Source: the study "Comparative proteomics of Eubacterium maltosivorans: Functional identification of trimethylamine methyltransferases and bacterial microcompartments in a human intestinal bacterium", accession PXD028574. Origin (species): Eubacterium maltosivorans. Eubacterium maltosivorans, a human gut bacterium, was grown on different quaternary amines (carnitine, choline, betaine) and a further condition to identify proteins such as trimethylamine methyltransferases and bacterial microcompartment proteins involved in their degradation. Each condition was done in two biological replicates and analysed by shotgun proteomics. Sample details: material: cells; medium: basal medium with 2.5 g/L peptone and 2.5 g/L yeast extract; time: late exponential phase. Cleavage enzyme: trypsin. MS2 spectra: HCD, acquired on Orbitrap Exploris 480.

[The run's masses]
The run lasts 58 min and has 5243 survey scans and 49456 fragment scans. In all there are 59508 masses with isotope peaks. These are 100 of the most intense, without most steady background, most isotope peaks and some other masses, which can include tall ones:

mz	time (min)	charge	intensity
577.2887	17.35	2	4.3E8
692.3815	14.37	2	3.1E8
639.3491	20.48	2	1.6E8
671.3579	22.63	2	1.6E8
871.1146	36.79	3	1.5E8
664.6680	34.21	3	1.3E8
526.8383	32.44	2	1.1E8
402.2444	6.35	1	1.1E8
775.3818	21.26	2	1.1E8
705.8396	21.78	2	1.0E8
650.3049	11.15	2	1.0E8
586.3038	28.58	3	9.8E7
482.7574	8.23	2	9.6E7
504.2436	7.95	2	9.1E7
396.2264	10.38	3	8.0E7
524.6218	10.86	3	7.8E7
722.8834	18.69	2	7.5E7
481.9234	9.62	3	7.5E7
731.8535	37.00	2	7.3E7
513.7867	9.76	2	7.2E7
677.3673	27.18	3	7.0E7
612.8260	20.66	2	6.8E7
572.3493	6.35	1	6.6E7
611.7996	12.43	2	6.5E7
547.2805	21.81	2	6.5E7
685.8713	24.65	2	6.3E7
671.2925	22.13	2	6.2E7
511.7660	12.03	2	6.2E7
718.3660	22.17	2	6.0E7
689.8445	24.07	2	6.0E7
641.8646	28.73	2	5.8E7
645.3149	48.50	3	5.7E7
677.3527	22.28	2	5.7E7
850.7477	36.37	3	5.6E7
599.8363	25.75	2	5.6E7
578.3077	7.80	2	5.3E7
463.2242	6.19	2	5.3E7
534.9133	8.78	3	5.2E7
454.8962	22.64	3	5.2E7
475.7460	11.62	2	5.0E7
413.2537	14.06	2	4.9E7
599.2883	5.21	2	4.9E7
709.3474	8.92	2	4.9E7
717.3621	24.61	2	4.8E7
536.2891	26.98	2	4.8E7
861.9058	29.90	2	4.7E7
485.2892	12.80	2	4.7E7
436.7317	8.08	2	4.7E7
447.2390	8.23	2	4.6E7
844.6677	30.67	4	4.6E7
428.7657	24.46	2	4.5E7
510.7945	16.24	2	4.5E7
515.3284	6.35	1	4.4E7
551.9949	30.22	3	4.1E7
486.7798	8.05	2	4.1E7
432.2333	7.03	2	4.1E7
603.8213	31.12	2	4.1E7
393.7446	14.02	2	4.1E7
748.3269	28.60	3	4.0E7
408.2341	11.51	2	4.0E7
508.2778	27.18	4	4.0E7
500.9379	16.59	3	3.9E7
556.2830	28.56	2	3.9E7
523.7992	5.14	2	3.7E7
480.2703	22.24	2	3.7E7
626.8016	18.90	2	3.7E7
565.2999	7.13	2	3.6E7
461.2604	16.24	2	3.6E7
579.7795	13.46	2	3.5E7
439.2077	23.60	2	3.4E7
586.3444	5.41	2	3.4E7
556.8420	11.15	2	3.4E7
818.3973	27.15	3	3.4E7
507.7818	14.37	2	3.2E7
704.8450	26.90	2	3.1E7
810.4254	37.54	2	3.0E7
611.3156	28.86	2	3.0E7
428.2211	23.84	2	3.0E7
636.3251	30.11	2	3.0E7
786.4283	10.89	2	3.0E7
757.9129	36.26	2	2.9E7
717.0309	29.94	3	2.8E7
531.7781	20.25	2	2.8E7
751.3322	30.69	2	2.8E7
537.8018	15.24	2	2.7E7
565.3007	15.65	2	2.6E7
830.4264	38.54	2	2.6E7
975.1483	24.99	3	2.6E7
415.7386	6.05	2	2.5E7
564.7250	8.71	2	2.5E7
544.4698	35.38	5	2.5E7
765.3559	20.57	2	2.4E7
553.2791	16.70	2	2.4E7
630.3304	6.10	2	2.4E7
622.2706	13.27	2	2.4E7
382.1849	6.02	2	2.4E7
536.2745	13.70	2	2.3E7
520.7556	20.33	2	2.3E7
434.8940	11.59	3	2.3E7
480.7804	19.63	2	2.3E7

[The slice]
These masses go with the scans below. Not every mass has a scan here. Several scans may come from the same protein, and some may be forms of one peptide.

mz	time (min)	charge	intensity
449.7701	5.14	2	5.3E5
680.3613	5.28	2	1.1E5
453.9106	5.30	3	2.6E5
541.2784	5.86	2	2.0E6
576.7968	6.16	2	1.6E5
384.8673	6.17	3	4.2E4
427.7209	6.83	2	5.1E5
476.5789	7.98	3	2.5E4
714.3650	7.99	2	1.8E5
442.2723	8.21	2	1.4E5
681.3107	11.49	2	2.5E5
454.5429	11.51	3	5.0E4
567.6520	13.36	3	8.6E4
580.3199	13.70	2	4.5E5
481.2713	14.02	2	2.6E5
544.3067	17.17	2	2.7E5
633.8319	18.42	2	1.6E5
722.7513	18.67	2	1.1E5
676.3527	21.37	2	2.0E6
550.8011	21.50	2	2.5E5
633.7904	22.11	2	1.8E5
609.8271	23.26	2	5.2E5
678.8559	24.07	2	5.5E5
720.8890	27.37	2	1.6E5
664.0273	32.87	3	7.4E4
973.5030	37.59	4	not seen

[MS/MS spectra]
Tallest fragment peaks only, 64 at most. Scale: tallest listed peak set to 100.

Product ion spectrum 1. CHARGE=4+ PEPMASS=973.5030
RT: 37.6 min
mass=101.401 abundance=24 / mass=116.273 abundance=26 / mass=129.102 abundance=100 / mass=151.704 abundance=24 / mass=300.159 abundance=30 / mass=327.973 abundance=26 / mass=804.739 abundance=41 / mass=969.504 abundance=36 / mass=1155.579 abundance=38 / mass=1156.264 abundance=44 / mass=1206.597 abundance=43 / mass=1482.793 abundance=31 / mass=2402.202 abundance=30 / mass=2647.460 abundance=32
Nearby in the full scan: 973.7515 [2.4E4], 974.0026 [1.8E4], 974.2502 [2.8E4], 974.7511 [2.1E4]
What each peak is: none
Candidate: unidentified

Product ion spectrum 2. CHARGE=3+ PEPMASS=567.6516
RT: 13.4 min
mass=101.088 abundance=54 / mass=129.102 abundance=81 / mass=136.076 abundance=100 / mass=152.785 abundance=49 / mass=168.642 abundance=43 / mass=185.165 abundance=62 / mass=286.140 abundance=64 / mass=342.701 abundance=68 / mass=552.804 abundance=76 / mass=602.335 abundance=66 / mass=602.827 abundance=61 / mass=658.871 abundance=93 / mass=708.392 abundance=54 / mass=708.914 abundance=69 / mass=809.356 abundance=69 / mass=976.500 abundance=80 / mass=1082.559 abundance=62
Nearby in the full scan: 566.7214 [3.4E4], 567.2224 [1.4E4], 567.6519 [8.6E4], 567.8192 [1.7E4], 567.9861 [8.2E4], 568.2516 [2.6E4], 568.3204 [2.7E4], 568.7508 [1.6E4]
What each peak is: 976.500 (y9), 552.804 (y10²⁺ +K), 602.335 (y11²⁺ +V), 658.871 (y12²⁺ +I), 286.140 (b3 +GDL), 129.102 (y1-H2O)
Candidate: GDLVIVKGTDAEKVEK (0.90)

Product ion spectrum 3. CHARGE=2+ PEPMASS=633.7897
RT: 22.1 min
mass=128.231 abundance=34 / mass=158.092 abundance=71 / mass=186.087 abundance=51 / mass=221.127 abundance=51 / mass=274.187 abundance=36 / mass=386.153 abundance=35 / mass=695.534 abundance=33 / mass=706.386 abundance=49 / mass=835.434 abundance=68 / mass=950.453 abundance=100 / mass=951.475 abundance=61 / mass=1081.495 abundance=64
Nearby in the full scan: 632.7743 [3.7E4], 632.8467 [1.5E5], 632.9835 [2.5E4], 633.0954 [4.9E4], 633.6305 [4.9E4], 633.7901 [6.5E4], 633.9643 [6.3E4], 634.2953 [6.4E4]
What each peak is: 274.187 (y2 +VR), 706.386 (y6), 835.434 (y7 +E), 950.453 (y8 +D), 1081.495 (y9 +M), 186.087 (b2 +NA), 158.092 (a2)
Candidate: NAMDEGFVEVR (0.99)

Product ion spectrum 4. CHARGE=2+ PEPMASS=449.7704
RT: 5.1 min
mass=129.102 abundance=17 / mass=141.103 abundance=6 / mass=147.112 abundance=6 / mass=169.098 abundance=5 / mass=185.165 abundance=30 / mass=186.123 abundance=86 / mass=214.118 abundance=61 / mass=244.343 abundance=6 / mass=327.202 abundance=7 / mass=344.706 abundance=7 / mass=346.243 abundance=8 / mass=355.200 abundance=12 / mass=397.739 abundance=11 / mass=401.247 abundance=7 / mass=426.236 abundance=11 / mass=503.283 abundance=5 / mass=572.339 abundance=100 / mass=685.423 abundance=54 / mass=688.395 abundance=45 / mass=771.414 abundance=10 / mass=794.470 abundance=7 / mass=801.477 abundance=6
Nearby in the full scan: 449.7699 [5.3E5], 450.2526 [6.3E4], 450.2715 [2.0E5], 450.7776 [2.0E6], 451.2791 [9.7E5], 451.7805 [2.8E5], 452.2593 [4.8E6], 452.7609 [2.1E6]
What each peak is: 147.112 (y1 +K), 346.243 (y3 +KA), 572.339 (y5 +PE), 685.423 (y6 +I), 214.118 (b2 +NV), 327.202 (b3 +I), 129.102 (y1-H2O), 186.123 (a2), 426.236 (internal-PEKA)
Candidate: NVIPEKAK (0.95)

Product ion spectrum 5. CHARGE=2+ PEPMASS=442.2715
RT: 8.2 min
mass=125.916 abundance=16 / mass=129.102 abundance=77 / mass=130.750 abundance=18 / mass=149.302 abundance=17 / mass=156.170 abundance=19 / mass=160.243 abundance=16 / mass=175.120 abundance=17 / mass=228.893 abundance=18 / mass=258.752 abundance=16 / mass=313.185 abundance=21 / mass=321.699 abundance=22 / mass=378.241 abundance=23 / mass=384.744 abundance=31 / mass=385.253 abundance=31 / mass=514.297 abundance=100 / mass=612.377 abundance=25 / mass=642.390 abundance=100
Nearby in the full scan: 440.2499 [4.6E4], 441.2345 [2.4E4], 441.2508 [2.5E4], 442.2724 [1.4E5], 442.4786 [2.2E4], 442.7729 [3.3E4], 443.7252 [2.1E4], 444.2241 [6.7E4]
What each peak is: 175.120 (y1 +R), 385.253 (y3 +LP), 514.297 (y4 +E), 642.390 (y5 +K), 321.699 (y5²⁺), 378.241 (y6²⁺ +I), 313.185 (y5-NH3²⁺)
Candidate: GAIKELPR (0.99)

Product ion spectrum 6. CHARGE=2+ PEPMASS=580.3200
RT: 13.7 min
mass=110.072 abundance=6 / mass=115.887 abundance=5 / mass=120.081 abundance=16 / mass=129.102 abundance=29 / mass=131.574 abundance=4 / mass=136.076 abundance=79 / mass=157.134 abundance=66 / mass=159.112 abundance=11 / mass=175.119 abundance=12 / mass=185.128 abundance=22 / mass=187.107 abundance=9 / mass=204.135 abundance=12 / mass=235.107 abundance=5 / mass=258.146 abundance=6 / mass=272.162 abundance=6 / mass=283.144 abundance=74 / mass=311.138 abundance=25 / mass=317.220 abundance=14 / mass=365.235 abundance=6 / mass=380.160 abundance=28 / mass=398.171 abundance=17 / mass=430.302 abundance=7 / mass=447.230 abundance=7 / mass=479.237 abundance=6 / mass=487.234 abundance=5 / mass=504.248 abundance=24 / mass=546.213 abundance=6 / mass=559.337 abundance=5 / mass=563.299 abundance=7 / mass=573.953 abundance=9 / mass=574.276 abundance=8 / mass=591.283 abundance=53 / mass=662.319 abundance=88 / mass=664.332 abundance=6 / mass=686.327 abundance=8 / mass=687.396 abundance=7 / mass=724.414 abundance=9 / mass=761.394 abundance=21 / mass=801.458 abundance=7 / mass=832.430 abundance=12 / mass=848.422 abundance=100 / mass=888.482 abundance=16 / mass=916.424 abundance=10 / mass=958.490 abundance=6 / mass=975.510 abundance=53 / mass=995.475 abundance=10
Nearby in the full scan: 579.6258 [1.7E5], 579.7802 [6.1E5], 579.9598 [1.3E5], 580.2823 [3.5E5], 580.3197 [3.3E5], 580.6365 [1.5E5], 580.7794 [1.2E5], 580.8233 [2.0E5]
What each peak is: 204.135 (y2 +GK), 317.220 (y3 +L), 430.302 (y4 +I), 559.337 (y5 +E), 687.396 (y6 +Q), 801.458 (y7 +N), 888.482 (y8 +S), 975.510 (y9 +S), 185.128 (b2 +AL), 272.162 (b3 +S), 129.102 (y1-H2O), 187.107 (y2-NH3), 958.490 (y9-NH3), 157.134 (a2)
Candidate: ALSSNQEILGK (0.99)
Another precursor seems to contribute: YFSVASGGGTGR (2+), giving 175.119 (y1), 311.138 (b2), 398.171 (b3), 447.230 (y5), 591.283 (y7), 662.319 (y8), 761.394 (y9), 848.422 (y10)

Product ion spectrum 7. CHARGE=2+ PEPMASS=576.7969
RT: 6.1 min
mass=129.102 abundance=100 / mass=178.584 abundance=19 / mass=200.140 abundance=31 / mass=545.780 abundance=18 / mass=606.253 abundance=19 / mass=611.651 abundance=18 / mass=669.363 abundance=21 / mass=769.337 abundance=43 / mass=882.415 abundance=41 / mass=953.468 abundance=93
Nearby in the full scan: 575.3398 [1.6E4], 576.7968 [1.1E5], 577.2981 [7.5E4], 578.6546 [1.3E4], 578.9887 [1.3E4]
What each peak is: 769.337 (y7), 882.415 (y8 +L), 953.468 (y9 +A), 200.140 (b2 +AK), 129.102 (y1-H2O)
Candidate: AKALYSEDAGK (0.90)

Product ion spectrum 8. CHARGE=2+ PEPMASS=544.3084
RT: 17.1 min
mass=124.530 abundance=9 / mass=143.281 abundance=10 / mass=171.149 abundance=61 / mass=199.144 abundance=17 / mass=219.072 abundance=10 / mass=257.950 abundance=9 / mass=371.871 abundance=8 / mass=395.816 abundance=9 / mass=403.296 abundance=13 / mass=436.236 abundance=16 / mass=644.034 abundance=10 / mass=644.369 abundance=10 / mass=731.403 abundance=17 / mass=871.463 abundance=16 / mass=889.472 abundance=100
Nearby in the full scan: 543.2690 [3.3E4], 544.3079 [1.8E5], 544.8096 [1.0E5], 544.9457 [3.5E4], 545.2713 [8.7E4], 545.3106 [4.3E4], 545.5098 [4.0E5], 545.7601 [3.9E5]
What each peak is: 644.369 (y5), 731.403 (y6 +S), 889.472 (y8 +GT), 199.144 (b2 +VV), 871.463 (y8-H2O), 436.236 (y8-H2O²⁺), 171.149 (a2)
Candidate: VVGTSLENIR (0.90)

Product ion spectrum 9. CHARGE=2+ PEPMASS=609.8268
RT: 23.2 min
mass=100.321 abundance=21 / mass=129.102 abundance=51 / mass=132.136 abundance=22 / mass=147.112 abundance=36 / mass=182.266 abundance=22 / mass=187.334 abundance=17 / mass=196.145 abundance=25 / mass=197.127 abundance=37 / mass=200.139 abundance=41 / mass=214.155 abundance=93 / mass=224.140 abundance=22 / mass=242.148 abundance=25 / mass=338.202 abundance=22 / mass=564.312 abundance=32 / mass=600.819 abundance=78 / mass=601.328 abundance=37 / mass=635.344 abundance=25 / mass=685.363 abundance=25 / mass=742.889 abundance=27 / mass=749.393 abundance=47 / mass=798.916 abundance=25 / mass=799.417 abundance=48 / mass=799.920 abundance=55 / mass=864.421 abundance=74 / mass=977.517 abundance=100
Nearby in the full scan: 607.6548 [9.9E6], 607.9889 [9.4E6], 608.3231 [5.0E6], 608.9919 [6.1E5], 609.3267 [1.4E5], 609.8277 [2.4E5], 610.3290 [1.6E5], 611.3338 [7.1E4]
What each peak is: 147.112 (y1 +K), 564.312 (y5), 635.344 (y6 +A), 749.393 (y7 +N), 864.421 (y8 +D), 977.517 (y9 +L), 242.148 (b2 +QL), 129.102 (y1-H2O), 224.140 (b2-H2O), 338.202 (b3-NH3), 214.155 (a2), 600.819 (parent-H2O²⁺)
Candidate: QLLDNAGFNVK (0.99)

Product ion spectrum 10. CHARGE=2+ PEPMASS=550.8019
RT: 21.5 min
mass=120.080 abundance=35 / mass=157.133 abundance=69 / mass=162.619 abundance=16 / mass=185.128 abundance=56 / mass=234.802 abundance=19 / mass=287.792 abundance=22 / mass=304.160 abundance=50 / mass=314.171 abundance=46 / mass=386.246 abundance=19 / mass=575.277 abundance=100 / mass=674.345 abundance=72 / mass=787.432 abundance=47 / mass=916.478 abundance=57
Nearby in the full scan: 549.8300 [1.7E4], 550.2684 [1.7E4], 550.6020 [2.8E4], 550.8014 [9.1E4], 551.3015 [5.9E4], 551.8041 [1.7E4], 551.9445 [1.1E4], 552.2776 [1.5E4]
What each peak is: 304.160 (y2 +ER), 575.277 (y5 +GVD), 674.345 (y6 +V), 787.432 (y7 +I), 916.478 (y8 +E), 185.128 (b2 +AL), 314.171 (b3 +E), 157.133 (a2)
Candidate: ALEIVGVDER (0.99)

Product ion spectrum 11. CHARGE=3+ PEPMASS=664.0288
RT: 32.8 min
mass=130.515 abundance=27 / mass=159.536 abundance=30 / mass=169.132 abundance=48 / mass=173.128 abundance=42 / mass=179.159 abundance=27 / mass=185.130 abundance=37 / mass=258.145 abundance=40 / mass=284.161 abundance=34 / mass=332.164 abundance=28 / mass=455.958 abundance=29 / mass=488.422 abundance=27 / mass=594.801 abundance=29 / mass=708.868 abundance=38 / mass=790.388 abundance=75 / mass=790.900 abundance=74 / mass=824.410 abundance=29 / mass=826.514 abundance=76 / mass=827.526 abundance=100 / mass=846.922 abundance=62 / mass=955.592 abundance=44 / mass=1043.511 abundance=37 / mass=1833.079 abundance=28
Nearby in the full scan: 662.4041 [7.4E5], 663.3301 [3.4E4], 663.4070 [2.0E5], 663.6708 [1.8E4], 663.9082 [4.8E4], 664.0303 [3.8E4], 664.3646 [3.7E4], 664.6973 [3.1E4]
What each peak is: 594.801 (y11²⁺), 708.868 (y13²⁺ +LD), 790.388 (y14²⁺ +Y), 846.922 (y15²⁺ +L), 185.130 (b2 +LA)
Candidate: LAILYLDSDDDAAAIVRR (0.90)

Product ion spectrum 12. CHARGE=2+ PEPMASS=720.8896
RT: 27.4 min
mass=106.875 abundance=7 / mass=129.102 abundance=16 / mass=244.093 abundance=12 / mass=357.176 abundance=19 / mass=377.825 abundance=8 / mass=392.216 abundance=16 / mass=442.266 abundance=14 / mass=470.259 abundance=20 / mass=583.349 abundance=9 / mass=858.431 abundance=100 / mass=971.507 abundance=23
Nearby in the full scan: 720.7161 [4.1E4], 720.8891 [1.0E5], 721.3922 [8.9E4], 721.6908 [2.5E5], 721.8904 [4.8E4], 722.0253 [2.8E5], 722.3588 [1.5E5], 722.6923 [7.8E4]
What each peak is: 858.431 (y8), 971.507 (y9 +I), 244.093 (b3 +GGE), 357.176 (b4 +L), 470.259 (b5 +L), 583.349 (b6 +I), 442.266 (a5)
Candidate: GGELLIPDESVVGR (0.90)

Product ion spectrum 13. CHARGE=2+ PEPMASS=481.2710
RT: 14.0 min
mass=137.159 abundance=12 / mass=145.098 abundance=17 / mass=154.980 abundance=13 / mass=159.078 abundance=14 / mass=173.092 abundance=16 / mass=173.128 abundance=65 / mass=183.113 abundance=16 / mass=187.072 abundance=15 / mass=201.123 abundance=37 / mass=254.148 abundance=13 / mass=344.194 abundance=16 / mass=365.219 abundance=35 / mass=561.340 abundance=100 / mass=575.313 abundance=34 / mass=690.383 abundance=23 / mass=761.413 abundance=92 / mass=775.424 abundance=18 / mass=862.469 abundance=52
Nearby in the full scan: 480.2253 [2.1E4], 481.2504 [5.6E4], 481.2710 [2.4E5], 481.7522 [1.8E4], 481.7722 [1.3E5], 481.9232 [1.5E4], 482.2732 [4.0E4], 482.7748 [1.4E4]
What each peak is: 365.219 (y3 +FAK), 561.340 (y5 +PV), 690.383 (y6 +E), 761.413 (y7 +A), 862.469 (y8 +T), 201.123 (b2 +VT), 183.113 (b2-H2O), 254.148 (b3-H2O), 173.128 (a2), 145.098 (internal-TA-CO), 173.092 (internal-TA)
Candidate: VTAEPVFAK (0.99)

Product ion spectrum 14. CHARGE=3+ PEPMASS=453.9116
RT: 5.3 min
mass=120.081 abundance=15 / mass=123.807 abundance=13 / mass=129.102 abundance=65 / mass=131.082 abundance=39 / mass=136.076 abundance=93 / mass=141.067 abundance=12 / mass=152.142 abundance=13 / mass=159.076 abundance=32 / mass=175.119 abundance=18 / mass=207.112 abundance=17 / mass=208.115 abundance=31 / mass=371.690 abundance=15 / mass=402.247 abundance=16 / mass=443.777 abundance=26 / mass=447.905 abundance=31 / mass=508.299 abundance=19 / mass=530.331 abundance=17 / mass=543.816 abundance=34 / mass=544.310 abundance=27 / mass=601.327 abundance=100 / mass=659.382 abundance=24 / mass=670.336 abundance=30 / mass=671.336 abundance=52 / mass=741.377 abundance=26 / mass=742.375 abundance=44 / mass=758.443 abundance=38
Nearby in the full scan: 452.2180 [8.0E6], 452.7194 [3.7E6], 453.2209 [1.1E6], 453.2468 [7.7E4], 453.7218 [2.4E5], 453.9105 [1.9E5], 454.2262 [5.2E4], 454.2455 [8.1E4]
What each peak is: 175.119 (y1 +R), 402.247 (y3 +IN), 659.382 (y5 +EK), 758.443 (y6 +V), 443.777 (y7²⁺ +K), 508.299 (y8²⁺ +E), 543.816 (y9²⁺ +A), 601.327 (y10²⁺ +D), 159.076 (b2 +GT), 141.067 (b2-H2O), 131.082 (a2), 447.905 (parent-H2O³⁺)
Candidate: GTDAEKVEKINR (0.99)

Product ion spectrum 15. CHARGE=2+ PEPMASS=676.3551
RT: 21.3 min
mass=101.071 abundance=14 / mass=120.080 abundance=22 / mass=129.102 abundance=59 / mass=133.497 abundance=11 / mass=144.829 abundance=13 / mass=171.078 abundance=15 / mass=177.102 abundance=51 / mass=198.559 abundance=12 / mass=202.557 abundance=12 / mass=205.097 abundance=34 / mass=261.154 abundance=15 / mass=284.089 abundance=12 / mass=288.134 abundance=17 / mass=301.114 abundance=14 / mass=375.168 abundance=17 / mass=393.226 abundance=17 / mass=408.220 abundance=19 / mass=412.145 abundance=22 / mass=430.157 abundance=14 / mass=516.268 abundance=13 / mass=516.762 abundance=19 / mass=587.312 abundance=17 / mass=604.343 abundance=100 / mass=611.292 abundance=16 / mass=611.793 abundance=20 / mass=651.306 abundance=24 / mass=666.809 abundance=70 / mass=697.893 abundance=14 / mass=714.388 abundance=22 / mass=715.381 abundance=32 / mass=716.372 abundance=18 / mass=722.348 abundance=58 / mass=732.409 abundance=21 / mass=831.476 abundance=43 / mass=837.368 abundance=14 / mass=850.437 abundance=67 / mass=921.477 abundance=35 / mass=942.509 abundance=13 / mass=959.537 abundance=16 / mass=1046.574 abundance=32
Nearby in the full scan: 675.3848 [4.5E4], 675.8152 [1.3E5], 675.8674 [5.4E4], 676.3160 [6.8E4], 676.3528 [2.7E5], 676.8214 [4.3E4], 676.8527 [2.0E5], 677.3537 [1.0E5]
What each peak is: 261.154 (y2 +NK), 408.220 (y3 +F), 604.343 (y5 +PV), 732.409 (y6 +Q), 831.476 (y7 +V), 959.537 (y8 +Q), 1046.574 (y9 +S), 205.097 (b2 +GF), 129.102 (y1-H2O), 587.312 (y5-NH3), 715.381 (y6-NH3), 942.509 (y8-NH3), 288.134 (b3-H2O), 375.168 (b4-H2O), 177.102 (a2), 101.071 (Q immonium), 120.080 (F immonium)
Candidate: GFTSQVQPVFNK (0.99)

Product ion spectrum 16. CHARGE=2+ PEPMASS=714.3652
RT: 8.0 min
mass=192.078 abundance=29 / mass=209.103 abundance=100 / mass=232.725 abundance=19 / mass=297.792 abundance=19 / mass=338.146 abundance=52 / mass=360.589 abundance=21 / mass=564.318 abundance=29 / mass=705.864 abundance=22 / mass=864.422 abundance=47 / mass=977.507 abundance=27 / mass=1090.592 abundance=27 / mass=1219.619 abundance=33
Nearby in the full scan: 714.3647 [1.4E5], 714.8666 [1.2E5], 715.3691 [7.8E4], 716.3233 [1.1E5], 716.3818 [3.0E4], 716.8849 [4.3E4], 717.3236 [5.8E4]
What each peak is: 864.422 (y7), 977.507 (y8 +L), 1090.592 (y9 +L), 209.103 (b2 +AH), 338.146 (b3 +E), 564.318 (b5 +LL)
Candidate: AHELLHTTYSQK (0.90)

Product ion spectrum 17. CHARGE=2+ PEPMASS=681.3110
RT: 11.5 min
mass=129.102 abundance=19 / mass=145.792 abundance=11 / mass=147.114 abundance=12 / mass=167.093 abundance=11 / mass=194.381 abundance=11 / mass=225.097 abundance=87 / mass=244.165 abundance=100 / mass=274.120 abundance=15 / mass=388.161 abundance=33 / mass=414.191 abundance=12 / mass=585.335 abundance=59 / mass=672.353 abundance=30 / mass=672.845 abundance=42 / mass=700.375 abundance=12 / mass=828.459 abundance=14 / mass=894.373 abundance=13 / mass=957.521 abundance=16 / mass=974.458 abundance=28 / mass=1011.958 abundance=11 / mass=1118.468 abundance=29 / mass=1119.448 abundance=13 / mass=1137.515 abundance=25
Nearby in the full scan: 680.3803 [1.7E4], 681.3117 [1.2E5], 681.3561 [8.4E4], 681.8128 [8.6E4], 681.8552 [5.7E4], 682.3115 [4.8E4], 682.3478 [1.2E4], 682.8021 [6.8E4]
What each peak is: 147.114 (y1 +K), 244.165 (y2 +P), 974.458 (y9), 1137.515 (y10 +Y), 225.097 (b2 +SH), 388.161 (b3 +Y), 129.102 (y1-H2O)
Candidate: SHYAEMNGIDPK (0.90)

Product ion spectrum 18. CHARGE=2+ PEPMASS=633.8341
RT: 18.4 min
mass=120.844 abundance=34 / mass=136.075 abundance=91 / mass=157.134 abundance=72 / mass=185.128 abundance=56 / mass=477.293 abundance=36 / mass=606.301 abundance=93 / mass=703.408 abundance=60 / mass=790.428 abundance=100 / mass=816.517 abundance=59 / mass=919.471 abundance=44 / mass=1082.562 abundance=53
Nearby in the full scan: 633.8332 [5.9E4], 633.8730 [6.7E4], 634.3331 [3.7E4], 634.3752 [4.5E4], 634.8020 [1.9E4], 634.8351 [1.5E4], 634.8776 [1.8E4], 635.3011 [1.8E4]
What each peak is: 703.408 (y7), 790.428 (y8 +S), 919.471 (y9 +E), 185.128 (b2 +AL), 157.134 (a2), 136.075 (Y immonium)
Candidate: ALYESGATDIVK (0.90)

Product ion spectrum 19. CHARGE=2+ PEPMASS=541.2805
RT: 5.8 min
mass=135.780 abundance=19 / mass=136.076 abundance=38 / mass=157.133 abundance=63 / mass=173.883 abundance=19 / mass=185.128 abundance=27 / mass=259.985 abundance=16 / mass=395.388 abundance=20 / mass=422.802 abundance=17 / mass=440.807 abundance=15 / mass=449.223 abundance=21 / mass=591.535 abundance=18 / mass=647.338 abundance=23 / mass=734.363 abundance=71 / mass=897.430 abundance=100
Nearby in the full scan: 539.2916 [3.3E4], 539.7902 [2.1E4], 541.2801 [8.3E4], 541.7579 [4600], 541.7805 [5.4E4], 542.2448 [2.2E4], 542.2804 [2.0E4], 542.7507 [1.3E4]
What each peak is: 647.338 (y6), 734.363 (y7 +S), 897.430 (y8 +Y), 449.223 (y8²⁺), 185.128 (b2 +AL), 157.133 (a2), 136.076 (Y immonium)
Candidate: ALYSEDAGKK (0.90)

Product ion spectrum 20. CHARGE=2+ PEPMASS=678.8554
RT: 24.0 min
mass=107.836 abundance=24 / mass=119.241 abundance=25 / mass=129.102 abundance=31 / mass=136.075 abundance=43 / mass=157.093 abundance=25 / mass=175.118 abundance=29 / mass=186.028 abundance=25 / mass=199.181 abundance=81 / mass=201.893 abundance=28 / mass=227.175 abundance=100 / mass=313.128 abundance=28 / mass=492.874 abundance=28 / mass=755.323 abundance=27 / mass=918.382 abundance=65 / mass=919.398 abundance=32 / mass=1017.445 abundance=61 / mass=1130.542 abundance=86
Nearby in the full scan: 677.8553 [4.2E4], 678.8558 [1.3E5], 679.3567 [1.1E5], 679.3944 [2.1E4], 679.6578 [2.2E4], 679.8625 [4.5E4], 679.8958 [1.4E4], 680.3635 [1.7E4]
What each peak is: 755.323 (y6), 918.382 (y7 +Y), 1017.445 (y8 +V), 1130.542 (y9 +I), 227.175 (b2 +IL), 129.102 (y1-H2O), 199.181 (a2), 136.075 (Y immonium)
Candidate: ILIVYDDNTYK (0.90)

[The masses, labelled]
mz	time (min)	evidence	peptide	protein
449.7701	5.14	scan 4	NVIPEKAK	Threonylcarbamoyl-AMP synthase (A0A4P9C8C4)
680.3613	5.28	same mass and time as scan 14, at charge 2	GTDAEKVEKINR	Threonylcarbamoyl-AMP synthase (A0A4P9C8C4)
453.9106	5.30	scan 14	GTDAEKVEKINR	Threonylcarbamoyl-AMP synthase (A0A4P9C8C4)
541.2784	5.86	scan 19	ALYSEDAGKK	Ferredoxin (A0A4V1GME3)
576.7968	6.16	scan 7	AKALYSEDAGK	Ferredoxin (A0A4V1GME3)
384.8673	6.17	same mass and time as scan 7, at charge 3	AKALYSEDAGK	Ferredoxin (A0A4V1GME3)
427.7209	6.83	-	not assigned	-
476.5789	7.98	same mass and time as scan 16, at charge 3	AHELLHTTYSQK	Ferredoxin (A0A4V1GME3)
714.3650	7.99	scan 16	AHELLHTTYSQK	Ferredoxin (A0A4V1GME3)
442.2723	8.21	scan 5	GAIKELPR	sn-glycerol-1-phosphate dehydrogenase (A0A4P9C9Y8)
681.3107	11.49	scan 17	SHYAEMNGIDPK	Ferredoxin (A0A4V1GME3)
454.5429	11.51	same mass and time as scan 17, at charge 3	SHYAEMNGIDPK	Ferredoxin (A0A4V1GME3)
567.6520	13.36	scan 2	GDLVIVKGTDAEKVEK	Threonylcarbamoyl-AMP synthase (A0A4P9C8C4)
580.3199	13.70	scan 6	ALSSNQEILGK	KR domain-containing protein (A0A4P9C4X2)
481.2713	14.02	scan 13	VTAEPVFAK	Molybdopterin molybdenumtransferase (A0A4P9C5L7)
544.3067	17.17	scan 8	VVGTSLENIR	Sugar-binding transcriptional regulator (A0A4P9C3H7)
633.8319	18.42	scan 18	ALYESGATDIVK	Sugar-binding transcriptional regulator (A0A4P9C3H7)
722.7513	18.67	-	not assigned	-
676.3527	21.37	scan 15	GFTSQVQPVFNK	Ferredoxin (A0A4V1GME3)
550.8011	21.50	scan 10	ALEIVGVDER	Molybdopterin molybdenumtransferase (A0A4P9C5L7)
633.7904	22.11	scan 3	NAMDEGFVEVR	Sugar-binding transcriptional regulator (A0A4P9C3H7)
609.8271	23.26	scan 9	QLLDNAGFNVK	sn-glycerol-1-phosphate dehydrogenase (A0A4P9C9Y8)
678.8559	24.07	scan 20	ILIVYDDNTYK	sn-glycerol-1-phosphate dehydrogenase (A0A4P9C9Y8)
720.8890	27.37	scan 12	GGELLIPDESVVGR	sn-glycerol-1-phosphate dehydrogenase (A0A4P9C9Y8)
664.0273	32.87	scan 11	LAILYLDSDDDAAAIVRR	KR domain-containing protein (A0A4P9C4X2)
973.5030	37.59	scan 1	not assigned	-

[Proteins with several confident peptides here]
- Scans 2, 4 and 14: 3 peptides of Threonylcarbamoyl-AMP synthase (CPZ25_010925, A0A4P9C8C4). These scans cover residues 222-229 and 242-260 of its 345 residues.
- Scans 3, 8 and 18: 3 peptides of Sugar-binding transcriptional regulator (CPZ25_000515, A0A4P9C3H7). These scans cover residues 43-53, 147-158 and 261-270 of its 322 residues.
- Scans 5, 9, 12 and 20: 4 peptides of sn-glycerol-1-phosphate dehydrogenase (CPZ25_014105, A0A4P9C9Y8). These scans cover residues 37-44, 54-64, 72-82 and 89-102 of its 393 residues.
- Scans 6 and 11: 2 peptides of KR domain-containing protein (CPZ25_003845, A0A4P9C4X2). These scans cover residues 75-92 and 210-220 of its 294 residues.
- Scans 7, 15, 16, 17 and 19: 5 peptides of Ferredoxin (CPZ25_017175, A0A4V1GME3). These scans cover residues 175-186, 337-348, 532-543 and 569-580 of its 583 residues.
- Scans 10 and 13: 2 peptides of Molybdopterin molybdenumtransferase (CPZ25_000540, A0A4P9C5L7). These scans cover residues 51-59 and 77-86 of its 644 residues.